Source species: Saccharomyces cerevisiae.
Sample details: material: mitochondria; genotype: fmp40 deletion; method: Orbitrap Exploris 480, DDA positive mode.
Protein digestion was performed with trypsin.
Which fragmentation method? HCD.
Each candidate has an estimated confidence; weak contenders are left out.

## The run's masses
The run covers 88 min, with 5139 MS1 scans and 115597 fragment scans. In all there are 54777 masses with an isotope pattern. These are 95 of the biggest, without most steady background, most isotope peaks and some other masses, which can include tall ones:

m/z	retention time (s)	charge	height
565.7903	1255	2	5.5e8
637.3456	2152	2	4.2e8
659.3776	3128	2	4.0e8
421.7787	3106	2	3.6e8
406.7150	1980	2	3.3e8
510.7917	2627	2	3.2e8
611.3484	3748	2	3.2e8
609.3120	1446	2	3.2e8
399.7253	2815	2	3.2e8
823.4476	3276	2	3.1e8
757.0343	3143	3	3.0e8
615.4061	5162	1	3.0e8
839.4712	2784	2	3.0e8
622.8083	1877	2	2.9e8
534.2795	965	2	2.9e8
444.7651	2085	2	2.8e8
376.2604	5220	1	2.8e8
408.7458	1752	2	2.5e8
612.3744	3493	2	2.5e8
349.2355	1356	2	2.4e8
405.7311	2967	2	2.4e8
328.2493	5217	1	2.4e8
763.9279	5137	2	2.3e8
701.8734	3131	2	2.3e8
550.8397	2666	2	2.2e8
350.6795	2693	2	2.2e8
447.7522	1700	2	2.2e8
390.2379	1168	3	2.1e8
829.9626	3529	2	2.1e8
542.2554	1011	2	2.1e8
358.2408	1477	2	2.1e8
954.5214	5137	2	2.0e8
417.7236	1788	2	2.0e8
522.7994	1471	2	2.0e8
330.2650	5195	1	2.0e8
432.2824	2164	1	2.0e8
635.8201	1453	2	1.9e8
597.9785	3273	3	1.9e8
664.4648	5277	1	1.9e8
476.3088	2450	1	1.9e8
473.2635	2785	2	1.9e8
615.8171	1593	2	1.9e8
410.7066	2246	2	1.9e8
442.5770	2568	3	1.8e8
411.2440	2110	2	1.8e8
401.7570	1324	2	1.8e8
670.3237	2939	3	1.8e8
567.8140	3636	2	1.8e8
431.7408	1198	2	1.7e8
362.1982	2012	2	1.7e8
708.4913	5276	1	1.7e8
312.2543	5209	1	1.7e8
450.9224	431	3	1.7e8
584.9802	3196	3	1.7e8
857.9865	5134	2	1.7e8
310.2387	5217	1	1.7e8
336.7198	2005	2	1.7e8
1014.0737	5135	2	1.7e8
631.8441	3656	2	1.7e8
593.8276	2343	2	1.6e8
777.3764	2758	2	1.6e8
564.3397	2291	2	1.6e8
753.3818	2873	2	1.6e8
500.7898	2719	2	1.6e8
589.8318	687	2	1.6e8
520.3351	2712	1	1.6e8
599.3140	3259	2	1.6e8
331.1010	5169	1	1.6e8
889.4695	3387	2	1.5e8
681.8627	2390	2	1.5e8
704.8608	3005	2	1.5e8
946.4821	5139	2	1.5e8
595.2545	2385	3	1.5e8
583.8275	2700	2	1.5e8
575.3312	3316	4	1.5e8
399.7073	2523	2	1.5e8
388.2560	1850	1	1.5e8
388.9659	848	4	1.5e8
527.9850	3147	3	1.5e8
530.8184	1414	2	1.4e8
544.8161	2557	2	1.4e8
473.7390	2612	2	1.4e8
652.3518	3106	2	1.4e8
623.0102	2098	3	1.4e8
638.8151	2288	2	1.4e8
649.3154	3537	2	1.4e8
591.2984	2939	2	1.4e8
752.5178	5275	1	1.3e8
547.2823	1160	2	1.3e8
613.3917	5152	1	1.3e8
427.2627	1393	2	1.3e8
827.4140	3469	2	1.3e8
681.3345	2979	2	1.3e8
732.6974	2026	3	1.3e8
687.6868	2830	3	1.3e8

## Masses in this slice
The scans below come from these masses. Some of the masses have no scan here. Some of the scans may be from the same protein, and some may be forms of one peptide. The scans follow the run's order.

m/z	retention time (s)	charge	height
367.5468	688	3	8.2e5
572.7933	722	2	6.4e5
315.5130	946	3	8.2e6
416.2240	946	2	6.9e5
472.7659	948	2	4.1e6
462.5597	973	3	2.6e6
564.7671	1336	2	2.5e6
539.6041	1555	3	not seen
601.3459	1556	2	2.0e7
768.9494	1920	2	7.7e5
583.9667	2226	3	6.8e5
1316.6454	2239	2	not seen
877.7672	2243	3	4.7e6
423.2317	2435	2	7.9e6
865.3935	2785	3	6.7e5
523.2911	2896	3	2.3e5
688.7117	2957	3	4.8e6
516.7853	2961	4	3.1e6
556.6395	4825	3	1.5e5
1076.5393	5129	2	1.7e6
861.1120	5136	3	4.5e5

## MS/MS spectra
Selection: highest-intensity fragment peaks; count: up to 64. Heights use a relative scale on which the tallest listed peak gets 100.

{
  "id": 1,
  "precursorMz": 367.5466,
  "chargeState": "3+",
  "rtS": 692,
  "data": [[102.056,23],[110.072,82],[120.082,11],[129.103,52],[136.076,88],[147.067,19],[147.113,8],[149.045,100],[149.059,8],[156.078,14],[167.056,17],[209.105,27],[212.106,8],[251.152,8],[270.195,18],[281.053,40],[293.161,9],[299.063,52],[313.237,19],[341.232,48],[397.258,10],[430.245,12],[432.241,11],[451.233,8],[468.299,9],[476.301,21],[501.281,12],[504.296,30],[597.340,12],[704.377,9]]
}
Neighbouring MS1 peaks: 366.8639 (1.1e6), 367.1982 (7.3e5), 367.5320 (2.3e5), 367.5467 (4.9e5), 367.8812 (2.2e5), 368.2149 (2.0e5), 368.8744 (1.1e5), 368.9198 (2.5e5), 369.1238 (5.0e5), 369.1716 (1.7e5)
First choice: RLAYEAHLK
Reliability: secure, 99%
Annotated peaks: y1 = 147.113, y3 = 397.258, y4 = 468.299, y5 = 597.340, b2 = 270.195, b3 = 341.232, b4 = 504.296, b6 = 704.377, y1-H2O = 129.103, a3 = 313.237, a4 = 476.301, int AH = 209.105, int HL = 251.152, int EAHL = 451.233, E immonium = 102.056, H immonium = 110.072, Y immonium = 136.076

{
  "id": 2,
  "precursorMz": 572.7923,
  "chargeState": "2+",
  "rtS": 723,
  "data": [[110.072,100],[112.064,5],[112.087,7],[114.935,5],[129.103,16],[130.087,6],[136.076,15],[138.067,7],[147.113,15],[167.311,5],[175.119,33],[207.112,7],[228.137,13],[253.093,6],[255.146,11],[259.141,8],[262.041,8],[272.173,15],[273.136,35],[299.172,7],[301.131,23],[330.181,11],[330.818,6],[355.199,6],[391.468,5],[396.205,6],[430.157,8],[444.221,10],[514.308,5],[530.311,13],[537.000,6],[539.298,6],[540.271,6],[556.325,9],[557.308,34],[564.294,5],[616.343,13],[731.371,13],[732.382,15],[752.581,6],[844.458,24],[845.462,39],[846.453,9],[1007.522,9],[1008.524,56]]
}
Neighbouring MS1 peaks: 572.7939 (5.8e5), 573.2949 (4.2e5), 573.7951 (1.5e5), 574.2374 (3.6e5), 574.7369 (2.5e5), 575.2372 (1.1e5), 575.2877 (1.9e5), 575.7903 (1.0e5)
First choice: none found

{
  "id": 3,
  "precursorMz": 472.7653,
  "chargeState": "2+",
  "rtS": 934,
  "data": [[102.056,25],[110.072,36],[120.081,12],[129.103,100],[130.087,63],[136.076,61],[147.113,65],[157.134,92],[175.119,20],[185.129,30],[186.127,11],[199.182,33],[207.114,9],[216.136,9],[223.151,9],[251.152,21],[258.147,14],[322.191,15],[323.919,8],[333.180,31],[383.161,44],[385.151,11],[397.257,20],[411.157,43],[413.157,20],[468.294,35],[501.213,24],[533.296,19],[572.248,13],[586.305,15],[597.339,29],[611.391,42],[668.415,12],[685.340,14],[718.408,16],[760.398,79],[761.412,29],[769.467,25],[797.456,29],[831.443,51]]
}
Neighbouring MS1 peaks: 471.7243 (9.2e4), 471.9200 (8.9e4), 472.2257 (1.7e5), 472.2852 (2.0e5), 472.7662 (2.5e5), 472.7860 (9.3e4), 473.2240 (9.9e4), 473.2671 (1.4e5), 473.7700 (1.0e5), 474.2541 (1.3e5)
Against scan 1, this peptide measures about 156.10 Da lighter. Recurring here: scan 1's y1, y3, y4 and y5. Shifted by that mass: scan 1's b3 to 185.129 (b2 here).
First choice: LAYEAHLK
Reliability: secure, 99%
Annotated peaks: y1 = 147.113, y3 = 397.257, y4 = 468.294, y5 = 597.339, y6 = 760.398, y7 = 831.443, b2 = 185.129, b6 = 685.340, y1-H2O = 129.103, y1-NH3 = 130.087, a2 = 157.134, int HL = 251.152, int AHL = 322.191, int YEAH = 501.213, E immonium = 102.056, H immonium = 110.072, Y immonium = 136.076

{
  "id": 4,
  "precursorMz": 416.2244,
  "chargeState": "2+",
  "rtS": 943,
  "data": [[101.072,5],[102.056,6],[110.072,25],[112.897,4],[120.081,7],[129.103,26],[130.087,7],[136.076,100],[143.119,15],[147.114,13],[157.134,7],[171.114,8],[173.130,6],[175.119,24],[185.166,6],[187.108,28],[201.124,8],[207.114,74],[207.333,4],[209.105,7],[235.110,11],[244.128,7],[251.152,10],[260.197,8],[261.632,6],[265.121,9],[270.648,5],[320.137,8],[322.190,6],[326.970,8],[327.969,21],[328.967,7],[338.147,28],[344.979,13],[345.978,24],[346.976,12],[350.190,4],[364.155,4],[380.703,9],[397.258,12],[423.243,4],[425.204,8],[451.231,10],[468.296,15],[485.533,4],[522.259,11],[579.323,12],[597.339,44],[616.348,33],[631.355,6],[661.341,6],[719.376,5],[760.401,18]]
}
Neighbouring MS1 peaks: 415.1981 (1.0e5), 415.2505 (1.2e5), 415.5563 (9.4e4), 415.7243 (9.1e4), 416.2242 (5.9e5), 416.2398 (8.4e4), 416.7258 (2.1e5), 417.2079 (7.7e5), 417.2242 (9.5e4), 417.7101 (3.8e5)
Compared with scan 3, this peptide measures about 113.08 Da lighter. The peaks in common include that scan's y1, y3, y4, y5 and y6.
First choice: AYEAHLK
Reliability: secure, 99%
Annotated peaks: y1 = 147.114, y2 = 260.197, y3 = 397.258, y4 = 468.296, y5 = 597.339, y6 = 760.401, y6²⁺ = 380.703, b2 = 235.110, b3 = 364.155, y1-H2O = 129.103, y1-NH3 = 130.087, y5-H2O = 579.323, a2 = 207.114, int AH = 209.105, int HL = 251.152, int EAH-H2O = 320.137, int AHL = 322.190, int EAH = 338.147, int EAHL = 451.231, E immonium = 102.056, H immonium = 110.072, Y immonium = 136.076

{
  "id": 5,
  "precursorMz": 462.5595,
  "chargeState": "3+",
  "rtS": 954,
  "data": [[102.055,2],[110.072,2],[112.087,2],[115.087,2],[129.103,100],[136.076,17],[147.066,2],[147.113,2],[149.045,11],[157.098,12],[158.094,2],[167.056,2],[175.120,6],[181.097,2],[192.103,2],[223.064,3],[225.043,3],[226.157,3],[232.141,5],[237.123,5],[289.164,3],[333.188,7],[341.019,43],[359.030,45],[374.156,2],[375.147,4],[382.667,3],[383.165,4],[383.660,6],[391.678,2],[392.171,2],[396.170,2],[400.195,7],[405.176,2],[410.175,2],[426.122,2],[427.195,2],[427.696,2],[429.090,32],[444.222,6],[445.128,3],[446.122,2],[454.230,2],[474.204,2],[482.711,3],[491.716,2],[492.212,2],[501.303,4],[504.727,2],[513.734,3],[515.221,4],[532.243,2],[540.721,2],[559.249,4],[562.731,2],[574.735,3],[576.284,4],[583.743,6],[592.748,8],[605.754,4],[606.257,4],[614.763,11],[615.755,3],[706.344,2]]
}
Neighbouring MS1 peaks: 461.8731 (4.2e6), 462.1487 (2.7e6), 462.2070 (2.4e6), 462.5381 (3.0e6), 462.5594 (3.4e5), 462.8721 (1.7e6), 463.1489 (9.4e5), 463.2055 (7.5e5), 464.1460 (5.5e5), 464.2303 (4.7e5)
First choice: YTYQDDVPKEK
Reliability: uncertain, 60%
Annotated peaks: y1 = 147.113, y4 = 501.303, y1-H2O = 129.103, b3-H2O = 410.175, a2 = 237.123, E immonium = 102.055, Y immonium = 136.076

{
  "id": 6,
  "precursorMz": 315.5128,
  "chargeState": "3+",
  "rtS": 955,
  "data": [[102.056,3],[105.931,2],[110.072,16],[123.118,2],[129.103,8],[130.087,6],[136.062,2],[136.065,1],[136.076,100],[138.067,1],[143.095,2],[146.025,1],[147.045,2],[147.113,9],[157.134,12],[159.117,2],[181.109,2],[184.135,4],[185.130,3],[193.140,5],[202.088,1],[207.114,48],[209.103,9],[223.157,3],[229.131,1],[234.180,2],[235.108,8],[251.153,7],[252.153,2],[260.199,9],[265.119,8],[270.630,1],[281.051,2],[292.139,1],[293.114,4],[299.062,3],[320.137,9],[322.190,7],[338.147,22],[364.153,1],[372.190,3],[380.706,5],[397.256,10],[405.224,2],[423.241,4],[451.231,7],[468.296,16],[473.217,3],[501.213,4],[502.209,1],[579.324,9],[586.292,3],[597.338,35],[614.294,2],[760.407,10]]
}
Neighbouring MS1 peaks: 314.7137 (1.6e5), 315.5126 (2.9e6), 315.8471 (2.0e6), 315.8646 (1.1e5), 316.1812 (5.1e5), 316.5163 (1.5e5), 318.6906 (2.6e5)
The same neutral mass as scan 3, at another charge and at about the same time. Recurring here: scan 3's b2, y1, y3, y4, y5 and y6.
First choice: LAYEAHLK
Reliability: secure, 99%
Annotated peaks: y1 = 147.113, y2 = 260.199, y3 = 397.256, y4 = 468.296, y5 = 597.338, y6 = 760.407, y6²⁺ = 380.706, b2 = 185.130, y1-H2O = 129.103, y1-NH3 = 130.087, y5-H2O = 579.324, y6-NH3²⁺ = 372.190, a2 = 157.134, int AH-CO = 181.109, int AY-CO = 207.114, int AH = 209.103, int HL-CO = 223.157, int AY = 235.108, int HL = 251.153, int YE-CO = 265.119, int YE = 293.114, int EAH-H2O = 320.137, int AHL = 322.190, int EAH = 338.147, int AYE = 364.153, int EAHL = 451.231, int YEAH = 501.213, E immonium = 102.056, H immonium = 110.072, Y immonium = 136.076

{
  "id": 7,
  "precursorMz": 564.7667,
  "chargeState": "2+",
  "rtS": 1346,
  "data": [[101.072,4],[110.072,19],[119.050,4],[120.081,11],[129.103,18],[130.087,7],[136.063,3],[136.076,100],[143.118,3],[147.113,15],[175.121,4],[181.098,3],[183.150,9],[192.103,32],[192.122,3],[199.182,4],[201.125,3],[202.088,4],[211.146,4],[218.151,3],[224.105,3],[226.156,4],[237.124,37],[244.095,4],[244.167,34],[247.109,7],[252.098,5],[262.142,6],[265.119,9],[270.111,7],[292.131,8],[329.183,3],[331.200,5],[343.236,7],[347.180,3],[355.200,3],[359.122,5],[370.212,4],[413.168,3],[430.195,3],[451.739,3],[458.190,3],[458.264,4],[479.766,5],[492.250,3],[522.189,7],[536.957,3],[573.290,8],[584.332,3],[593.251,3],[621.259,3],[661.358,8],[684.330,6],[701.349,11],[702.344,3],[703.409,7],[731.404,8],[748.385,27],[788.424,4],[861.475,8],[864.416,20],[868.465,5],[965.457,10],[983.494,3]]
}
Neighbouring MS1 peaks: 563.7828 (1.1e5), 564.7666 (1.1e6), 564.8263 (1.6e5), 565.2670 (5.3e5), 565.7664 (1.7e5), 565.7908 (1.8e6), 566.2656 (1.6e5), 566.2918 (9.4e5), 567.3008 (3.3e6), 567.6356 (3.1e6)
First choice: YTYQDDVPK
Reliability: secure, 99%
Annotated peaks: y1 = 147.113, y2 = 244.167, y3 = 343.236, y4 = 458.264, y5 = 573.290, y6 = 701.349, y7 = 864.416, y8 = 965.457, b2 = 265.119, y1-H2O = 129.103, y1-NH3 = 130.087, y2-H2O = 226.156, b2-H2O = 247.109, a2 = 237.124, int QD = 244.095, int YQ = 292.131, int QDD = 359.122, int QDDV = 458.190, int YQDD = 522.189, Q immonium = 101.072, Y immonium = 136.076
Likely interfering peptide: RIQWFHDK [z=2] - y2 = 262.142, b4 = 584.332, b5 = 731.404, b6 = 868.465, b7 = 983.494

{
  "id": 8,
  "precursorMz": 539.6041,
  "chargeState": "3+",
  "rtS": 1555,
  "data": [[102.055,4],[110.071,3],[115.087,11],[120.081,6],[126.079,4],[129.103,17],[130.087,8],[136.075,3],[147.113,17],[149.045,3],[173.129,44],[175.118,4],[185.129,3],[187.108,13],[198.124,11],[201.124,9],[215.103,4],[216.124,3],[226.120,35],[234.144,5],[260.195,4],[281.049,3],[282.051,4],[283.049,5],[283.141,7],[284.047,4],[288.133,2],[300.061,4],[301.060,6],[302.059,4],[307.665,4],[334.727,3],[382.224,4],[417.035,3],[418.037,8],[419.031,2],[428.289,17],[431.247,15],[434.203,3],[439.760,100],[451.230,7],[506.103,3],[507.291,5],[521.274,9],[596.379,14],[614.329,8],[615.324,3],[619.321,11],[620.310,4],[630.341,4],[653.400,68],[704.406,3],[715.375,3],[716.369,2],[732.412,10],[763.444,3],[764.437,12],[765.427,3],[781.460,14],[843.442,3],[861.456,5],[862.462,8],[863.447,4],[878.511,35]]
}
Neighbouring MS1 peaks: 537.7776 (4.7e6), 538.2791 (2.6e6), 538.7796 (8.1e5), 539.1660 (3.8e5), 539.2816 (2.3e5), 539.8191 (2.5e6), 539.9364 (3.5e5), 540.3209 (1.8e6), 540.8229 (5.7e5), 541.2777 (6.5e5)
First choice: unidentified

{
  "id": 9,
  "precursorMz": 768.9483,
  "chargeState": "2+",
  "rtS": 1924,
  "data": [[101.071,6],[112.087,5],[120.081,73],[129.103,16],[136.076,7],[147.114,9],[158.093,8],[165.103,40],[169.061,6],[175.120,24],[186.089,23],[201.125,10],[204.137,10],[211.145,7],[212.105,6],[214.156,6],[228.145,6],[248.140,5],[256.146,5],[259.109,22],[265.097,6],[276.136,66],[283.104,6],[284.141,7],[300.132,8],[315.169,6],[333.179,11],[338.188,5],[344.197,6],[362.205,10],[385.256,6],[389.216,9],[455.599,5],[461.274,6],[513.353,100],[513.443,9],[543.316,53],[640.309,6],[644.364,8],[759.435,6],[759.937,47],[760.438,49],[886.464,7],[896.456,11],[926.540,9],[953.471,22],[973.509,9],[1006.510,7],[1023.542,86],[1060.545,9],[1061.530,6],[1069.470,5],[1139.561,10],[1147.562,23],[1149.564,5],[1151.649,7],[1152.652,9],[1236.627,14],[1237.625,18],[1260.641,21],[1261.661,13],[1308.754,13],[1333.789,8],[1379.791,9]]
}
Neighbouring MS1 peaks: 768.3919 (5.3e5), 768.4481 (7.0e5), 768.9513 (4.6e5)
First choice: RAPWVQLGDKPIR selected as M+1
Reliability: secure, 99%
Annotated peaks: y1 = 175.120, y3 = 385.256, y4 = 513.353, y8 = 926.540, y11 = 1308.754, y12 = 1379.791, b2 = 228.145, b9 = 1023.542, b10 = 1151.649, y1-NH3 = 158.093, b9-NH3 = 1006.510, precursor-H2O²⁺ = 759.435, precursor-NH3²⁺ = 759.937, Q immonium = 101.071, R-NH3 immonium = 112.087, precursor-NH3²⁺ isotope = 760.438, b10 isotope = 1152.652

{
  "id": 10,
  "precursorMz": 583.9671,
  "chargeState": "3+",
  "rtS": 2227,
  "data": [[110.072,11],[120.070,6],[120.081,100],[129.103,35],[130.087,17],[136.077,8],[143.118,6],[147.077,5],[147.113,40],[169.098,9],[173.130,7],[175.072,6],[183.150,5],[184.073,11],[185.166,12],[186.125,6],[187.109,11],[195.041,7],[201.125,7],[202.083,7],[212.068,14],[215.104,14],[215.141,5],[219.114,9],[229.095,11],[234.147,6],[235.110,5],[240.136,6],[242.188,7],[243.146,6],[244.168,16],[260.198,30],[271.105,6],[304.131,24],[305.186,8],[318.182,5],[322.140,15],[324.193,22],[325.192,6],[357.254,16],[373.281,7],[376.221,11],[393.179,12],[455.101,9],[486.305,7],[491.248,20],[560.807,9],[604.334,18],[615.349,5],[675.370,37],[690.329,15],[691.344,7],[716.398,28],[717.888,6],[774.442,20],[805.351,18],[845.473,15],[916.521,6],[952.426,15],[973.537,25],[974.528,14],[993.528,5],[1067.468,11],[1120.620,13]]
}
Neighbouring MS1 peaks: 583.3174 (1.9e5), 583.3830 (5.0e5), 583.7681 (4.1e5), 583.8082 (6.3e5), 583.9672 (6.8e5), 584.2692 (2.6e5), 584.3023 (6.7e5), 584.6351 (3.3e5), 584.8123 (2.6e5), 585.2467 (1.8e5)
First choice: NNSGGSLFGSITENKPK
Reliability: secure, 99%
Annotated peaks: y1 = 147.113, y2 = 244.168, y4 = 486.305, y5 = 615.349, y6 = 716.398, y8 = 916.521, y9 = 973.537, y10 = 1120.620, y10²⁺ = 560.807, y14²⁺ = 717.888, b2 = 229.095, y1-H2O = 129.103, y1-NH3 = 130.087, b2-NH3 = 212.068, int SGG-H2O = 184.073, int SGG = 202.083, int LFG = 318.182, F immonium = 120.081

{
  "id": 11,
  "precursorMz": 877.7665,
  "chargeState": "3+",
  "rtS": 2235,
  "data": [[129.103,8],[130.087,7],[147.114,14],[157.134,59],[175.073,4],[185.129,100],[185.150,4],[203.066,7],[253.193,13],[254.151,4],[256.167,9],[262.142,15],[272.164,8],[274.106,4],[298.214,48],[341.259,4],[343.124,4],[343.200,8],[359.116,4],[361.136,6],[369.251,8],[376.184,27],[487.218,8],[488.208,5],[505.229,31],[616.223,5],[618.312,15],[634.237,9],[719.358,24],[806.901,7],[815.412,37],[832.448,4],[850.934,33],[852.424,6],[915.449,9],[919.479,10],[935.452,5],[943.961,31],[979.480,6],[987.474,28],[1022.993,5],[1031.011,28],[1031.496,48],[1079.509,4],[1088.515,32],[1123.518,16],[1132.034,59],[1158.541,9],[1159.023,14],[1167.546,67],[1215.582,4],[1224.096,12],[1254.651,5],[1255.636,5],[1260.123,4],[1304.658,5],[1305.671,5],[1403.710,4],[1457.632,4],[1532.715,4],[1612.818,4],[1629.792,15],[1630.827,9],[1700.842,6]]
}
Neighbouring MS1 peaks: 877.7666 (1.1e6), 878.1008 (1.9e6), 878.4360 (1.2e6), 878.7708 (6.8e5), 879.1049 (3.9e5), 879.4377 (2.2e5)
First choice: LAIASDSSGEAPEVNRDSITIENDK
Reliability: secure, 99%
Annotated peaks: y1 = 147.114, y2 = 262.142, y3 = 376.184, y4 = 505.229, y5 = 618.312, y6 = 719.358, y7 = 832.448, y8 = 919.479, y11 = 1304.658, y12 = 1403.710, y14 = 1629.792, y14²⁺ = 815.412, y15 = 1700.842, y15²⁺ = 850.934, y16²⁺ = 915.449, y17²⁺ = 943.961, y18²⁺ = 987.474, y19²⁺ = 1031.011, y20²⁺ = 1088.515, y21²⁺ = 1132.034, y22²⁺ = 1167.546, y23²⁺ = 1224.096, b2 = 185.129, b3 = 298.214, b4 = 369.251, y1-H2O = 129.103, y1-NH3 = 130.087, y4-H2O = 487.218, y4-NH3 = 488.208, y14-NH3 = 1612.818, y14-NH3²⁺ = 806.901, y17-NH3²⁺ = 935.452, y20-H2O²⁺ = 1079.509, y21-NH3²⁺ = 1123.518, y22-H2O²⁺ = 1158.541, y22-NH3²⁺ = 1159.023, y23-NH3²⁺ = 1215.582, a2 = 157.134, a4 = 341.259, int SS = 175.073, int SD = 203.066, int IAS-H2O = 254.151, int AIA = 256.167, int IAS = 272.164, int ASD = 274.106, int AIAS = 343.200, int ASDS = 361.136, y11 isotope = 1305.671

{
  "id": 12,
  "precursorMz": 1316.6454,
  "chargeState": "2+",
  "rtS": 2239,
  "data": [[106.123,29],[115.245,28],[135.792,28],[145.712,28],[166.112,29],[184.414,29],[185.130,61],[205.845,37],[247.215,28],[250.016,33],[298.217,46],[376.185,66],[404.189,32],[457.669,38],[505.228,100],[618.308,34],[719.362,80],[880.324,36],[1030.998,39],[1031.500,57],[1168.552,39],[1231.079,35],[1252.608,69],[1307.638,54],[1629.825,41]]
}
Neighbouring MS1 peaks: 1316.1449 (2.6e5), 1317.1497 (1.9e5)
First choice: LAIASDSSGEAPEVNRDSITIENDK selected as M+1
Reliability: probable, 90%
Annotated peaks: y3 = 376.185, y4 = 505.228, y5 = 618.308, y6 = 719.362, y14 = 1629.825, y19²⁺ = 1030.998, b2 = 185.130, b3 = 298.217, precursor-NH3²⁺ = 1307.638, y19²⁺ isotope = 1031.500

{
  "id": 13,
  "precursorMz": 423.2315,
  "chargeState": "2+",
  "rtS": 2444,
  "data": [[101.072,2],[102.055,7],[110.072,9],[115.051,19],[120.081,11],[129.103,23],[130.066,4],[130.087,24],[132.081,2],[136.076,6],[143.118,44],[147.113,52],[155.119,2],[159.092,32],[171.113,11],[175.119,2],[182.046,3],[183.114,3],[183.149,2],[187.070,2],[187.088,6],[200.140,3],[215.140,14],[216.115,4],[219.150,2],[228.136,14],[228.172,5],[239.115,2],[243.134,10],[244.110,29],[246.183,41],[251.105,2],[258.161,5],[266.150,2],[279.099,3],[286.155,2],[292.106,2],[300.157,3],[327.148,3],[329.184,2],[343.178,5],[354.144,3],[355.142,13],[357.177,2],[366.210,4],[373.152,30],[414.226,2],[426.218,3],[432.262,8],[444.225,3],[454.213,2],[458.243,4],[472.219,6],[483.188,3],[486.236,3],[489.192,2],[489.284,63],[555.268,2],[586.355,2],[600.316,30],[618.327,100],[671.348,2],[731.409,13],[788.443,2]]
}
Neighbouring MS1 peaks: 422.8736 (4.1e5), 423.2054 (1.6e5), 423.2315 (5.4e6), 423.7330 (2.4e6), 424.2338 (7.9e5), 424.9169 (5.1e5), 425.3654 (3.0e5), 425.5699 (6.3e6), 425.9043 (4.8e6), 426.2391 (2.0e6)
First choice: GGLEGWVK
Reliability: secure, 99%
Annotated peaks: y1 = 147.113, y2 = 246.183, y3 = 432.262, y4 = 489.284, y5 = 618.327, y6 = 731.409, y6²⁺ = 366.210, b2 = 115.051, b3 = 228.136, b4 = 357.177, y1-H2O = 129.103, y1-NH3 = 130.087, y2-H2O = 228.172, y5-H2O = 600.316, a3 = 200.140, a4 = 329.184, precursor-H2O²⁺ = 414.226, int GL-CO = 143.118, int GL = 171.113, int LE-CO = 215.140, int GW-CO = 216.115, int LE = 243.134, int GW = 244.110, int WV-CO = 258.161, int WV = 286.155, int GLE = 300.157, int GWV = 343.178, int EGW-H2O = 355.142, int EGW = 373.152, int EGWV = 472.219, int LEGW = 486.236, E immonium = 102.055, W immonium = 159.092

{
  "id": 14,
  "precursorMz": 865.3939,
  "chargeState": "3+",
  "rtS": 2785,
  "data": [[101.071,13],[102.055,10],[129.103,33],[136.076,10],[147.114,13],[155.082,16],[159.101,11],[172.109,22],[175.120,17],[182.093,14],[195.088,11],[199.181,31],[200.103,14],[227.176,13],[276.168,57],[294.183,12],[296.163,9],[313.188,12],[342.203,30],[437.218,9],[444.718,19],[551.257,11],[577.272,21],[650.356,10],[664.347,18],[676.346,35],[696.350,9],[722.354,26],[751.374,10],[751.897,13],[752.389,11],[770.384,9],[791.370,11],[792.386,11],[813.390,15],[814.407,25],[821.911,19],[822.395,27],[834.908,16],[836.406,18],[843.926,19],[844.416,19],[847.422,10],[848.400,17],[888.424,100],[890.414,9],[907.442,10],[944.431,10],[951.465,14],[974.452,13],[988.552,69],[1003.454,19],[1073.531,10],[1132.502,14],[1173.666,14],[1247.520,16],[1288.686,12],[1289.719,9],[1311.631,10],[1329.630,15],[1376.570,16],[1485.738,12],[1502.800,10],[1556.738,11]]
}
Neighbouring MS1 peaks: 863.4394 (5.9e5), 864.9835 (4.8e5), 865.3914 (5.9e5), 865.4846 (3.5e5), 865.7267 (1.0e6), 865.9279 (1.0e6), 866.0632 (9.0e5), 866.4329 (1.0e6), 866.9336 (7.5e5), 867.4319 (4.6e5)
First choice: QALEEYKEVQEDEDPDVWDTR
Reliability: secure, 99%
Annotated peaks: y1 = 175.120, y2 = 276.168, y4 = 577.272, y5 = 676.346, y6 = 791.370, y7 = 888.424, y7²⁺ = 444.718, y8 = 1003.454, y9 = 1132.502, y10 = 1247.520, y11 = 1376.570, b2 = 200.103, b3 = 313.188, b2-H2O = 182.093, b3-NH3 = 296.163, b7-H2O = 844.416, b8-NH3 = 974.452, b9-NH3 = 1073.531, b11-H2O = 1329.630, a1 = 101.071, a2 = 172.109, E immonium = 102.055, Y immonium = 136.076

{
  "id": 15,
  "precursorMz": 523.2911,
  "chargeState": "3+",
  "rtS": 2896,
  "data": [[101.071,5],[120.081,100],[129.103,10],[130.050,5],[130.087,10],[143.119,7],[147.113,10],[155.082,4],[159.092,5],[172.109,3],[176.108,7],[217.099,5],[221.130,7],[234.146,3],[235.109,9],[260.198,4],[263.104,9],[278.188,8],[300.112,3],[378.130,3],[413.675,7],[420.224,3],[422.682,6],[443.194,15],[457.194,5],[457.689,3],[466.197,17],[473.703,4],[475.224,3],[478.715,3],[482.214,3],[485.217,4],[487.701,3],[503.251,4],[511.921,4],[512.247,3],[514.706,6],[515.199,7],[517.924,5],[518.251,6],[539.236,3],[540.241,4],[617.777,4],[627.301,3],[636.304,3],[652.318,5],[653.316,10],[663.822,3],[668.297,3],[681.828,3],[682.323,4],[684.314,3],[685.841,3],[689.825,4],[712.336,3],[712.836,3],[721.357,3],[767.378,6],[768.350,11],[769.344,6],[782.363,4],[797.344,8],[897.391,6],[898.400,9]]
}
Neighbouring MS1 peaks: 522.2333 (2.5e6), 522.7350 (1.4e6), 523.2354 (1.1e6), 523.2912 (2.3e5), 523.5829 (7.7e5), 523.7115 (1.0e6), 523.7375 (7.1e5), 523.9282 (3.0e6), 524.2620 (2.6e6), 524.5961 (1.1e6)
First choice: no confident match

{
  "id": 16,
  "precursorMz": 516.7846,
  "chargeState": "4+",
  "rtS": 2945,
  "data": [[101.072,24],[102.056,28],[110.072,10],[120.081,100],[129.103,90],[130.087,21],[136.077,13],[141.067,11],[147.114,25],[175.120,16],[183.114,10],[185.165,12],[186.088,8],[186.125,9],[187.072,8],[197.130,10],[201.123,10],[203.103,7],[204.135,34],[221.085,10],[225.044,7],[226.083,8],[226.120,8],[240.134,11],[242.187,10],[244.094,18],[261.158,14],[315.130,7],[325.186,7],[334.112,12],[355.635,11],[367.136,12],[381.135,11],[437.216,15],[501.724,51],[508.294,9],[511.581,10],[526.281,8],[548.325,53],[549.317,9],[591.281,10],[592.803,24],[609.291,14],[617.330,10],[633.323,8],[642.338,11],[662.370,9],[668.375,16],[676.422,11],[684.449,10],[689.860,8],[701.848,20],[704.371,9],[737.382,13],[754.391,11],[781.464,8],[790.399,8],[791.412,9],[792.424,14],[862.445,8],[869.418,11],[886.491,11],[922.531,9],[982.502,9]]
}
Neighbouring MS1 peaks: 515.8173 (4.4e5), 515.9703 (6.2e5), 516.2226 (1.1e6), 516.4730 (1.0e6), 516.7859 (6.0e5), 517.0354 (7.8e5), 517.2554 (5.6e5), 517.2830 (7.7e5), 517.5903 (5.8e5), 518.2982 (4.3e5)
First choice: IKNPSQIVTTLDHDIQNK
Reliability: secure, 99%
Annotated peaks: y1 = 147.114, y2 = 261.158, y5 = 617.330, y6 = 754.391, y7 = 869.418, y8 = 982.502, y10²⁺ = 592.803, y11²⁺ = 642.338, b2 = 242.187, b6 = 668.375, b7 = 781.464, y1-H2O = 129.103, y1-NH3 = 130.087, Q immonium = 101.072, H immonium = 110.072

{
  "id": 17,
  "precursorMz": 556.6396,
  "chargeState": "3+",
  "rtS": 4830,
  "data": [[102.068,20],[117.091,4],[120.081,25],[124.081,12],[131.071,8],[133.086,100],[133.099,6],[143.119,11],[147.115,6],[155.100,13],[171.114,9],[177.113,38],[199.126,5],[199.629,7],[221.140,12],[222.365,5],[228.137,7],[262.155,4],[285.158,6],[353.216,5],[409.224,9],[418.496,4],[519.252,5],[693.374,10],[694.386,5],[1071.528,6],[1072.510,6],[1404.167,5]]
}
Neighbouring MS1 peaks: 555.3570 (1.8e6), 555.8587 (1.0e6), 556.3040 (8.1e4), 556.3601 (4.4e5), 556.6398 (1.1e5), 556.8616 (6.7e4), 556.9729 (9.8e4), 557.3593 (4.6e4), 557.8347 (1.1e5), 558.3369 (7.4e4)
First choice: GINLVVSGSFGNIFSR selected as M+1
Reliability: probable, 90%
Annotated peaks: y2 = 262.155, y3 = 409.224, y6 = 693.374, y10 = 1071.528, b2 = 171.114, b3 = 285.158, a2 = 143.119, F immonium = 120.081

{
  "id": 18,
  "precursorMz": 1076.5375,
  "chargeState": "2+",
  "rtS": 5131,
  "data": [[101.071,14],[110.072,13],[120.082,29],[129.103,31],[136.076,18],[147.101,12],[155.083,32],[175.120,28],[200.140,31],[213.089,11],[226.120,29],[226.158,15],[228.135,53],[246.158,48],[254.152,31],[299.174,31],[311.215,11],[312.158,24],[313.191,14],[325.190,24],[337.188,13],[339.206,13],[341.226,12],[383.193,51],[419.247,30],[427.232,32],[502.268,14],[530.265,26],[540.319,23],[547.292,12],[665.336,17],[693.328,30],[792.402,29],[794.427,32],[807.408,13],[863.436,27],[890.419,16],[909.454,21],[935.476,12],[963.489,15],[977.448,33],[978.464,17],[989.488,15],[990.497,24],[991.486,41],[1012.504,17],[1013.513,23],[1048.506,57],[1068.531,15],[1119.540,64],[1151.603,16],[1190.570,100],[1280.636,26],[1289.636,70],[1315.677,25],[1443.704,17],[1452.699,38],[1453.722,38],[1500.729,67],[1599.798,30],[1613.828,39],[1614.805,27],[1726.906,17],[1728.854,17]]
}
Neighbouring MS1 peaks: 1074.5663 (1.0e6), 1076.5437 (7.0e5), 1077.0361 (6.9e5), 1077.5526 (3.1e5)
First choice: VAPGVEFYVAAASSEIEADAR
Reliability: secure, 99%
Annotated peaks: y1 = 175.120, y2 = 246.158, y8 = 890.419, y9 = 977.448, y10 = 1048.506, y11 = 1119.540, y12 = 1190.570, y13 = 1289.636, y14 = 1452.699, y15 = 1599.798, y19²⁺ = 991.486, b4 = 325.190, b8 = 863.436, int APG = 226.120, int PGV = 254.152, int VAAA = 313.191, int PGVE = 383.193, int PGVEF = 530.265, int PGVEFY = 693.328, F immonium = 120.082, Y immonium = 136.076

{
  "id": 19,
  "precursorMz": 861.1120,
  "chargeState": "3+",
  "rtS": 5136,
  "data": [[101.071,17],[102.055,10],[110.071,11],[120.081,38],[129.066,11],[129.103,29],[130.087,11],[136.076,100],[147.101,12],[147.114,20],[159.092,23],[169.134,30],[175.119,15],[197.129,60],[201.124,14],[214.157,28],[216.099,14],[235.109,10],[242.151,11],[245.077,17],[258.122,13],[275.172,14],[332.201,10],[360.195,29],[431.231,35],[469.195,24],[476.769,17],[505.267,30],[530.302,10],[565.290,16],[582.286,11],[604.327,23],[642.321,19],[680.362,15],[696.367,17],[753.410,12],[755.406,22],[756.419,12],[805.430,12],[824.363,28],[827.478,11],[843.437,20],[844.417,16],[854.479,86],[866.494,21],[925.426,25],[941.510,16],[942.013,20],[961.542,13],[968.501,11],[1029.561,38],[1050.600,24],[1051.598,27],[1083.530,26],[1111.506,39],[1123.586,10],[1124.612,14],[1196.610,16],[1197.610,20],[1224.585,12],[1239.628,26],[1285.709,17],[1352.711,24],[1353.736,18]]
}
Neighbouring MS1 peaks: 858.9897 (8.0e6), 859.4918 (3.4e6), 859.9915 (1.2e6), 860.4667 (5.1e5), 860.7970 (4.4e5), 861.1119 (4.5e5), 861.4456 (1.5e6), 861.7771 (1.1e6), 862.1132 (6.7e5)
First choice: LGLKPEDLYISQIWTGSDGFWR
Reliability: probable, 90%
Annotated peaks: y1 = 175.119, y4 = 565.290, y7 = 824.363, y8 = 925.426, y9 = 1111.506, y10 = 1224.585, b7 = 753.410, b8 = 866.494, b9 = 1029.561, y20-NH3²⁺ = 1197.610, int DLYI = 505.267, Q immonium = 101.071, E immonium = 102.055, F immonium = 120.081, Y immonium = 136.076, W immonium = 159.092
Likely interfering peptide: RQIEDLVPVYAVLDYTNSEIIK [z=3] - y1 = 147.114, b5 = 642.321, b6 = 755.406, b7 = 854.479, b9 = 1050.600

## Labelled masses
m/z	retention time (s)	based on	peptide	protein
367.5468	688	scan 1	RLAYEAHLK	MRPL22
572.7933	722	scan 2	unknown	-
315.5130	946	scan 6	LAYEAHLK	MRPL22
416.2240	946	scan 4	AYEAHLK	MRPL22
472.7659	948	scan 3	LAYEAHLK	MRPL22
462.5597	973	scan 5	YTYQDDVPKEK (uncertain)	LYS4, if the peptide is right
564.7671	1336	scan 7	YTYQDDVPK	LYS4
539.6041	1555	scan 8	unknown	-
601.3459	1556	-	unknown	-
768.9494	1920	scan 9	RAPWVQLGDKPIR selected as M+1	MRPL22
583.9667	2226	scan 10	NNSGGSLFGSITENKPK	MRPL22
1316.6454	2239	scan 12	LAIASDSSGEAPEVNRDSITIENDK selected as M+1	MRPL22
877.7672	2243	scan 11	LAIASDSSGEAPEVNRDSITIENDK	MRPL22
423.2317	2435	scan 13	GGLEGWVK	LYS4
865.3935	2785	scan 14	QALEEYKEVQEDEDPDVWDTR	COA4
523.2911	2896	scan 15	unknown	-
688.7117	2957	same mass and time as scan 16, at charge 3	IKNPSQIVTTLDHDIQNK	LYS4
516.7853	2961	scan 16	IKNPSQIVTTLDHDIQNK	LYS4
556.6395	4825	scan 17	GINLVVSGSFGNIFSR selected as M+1	LYS4
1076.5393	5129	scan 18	VAPGVEFYVAAASSEIEADAR	LYS4
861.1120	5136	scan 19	LGLKPEDLYISQIWTGSDGFWR	MRPL22

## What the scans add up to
- Scans 1, 3, 4, 6, 9, 10, 11, 12 and 19: 7 peptides of Large ribosomal subunit protein uL22m (MRPL22, P53881). These scans cover residues 35-51, 68-92, 221-242, 276-284 and 288-300 of its 309 residues.
- Scans 7, 13, 16, 17 and 18: 5 peptides of Homoaconitase, mitochondrial (LYS4, P49367). These scans cover residues 75-92, 367-387, 534-542, 590-605 and 683-690 of its 693 residues. Scan 5 may belong here too.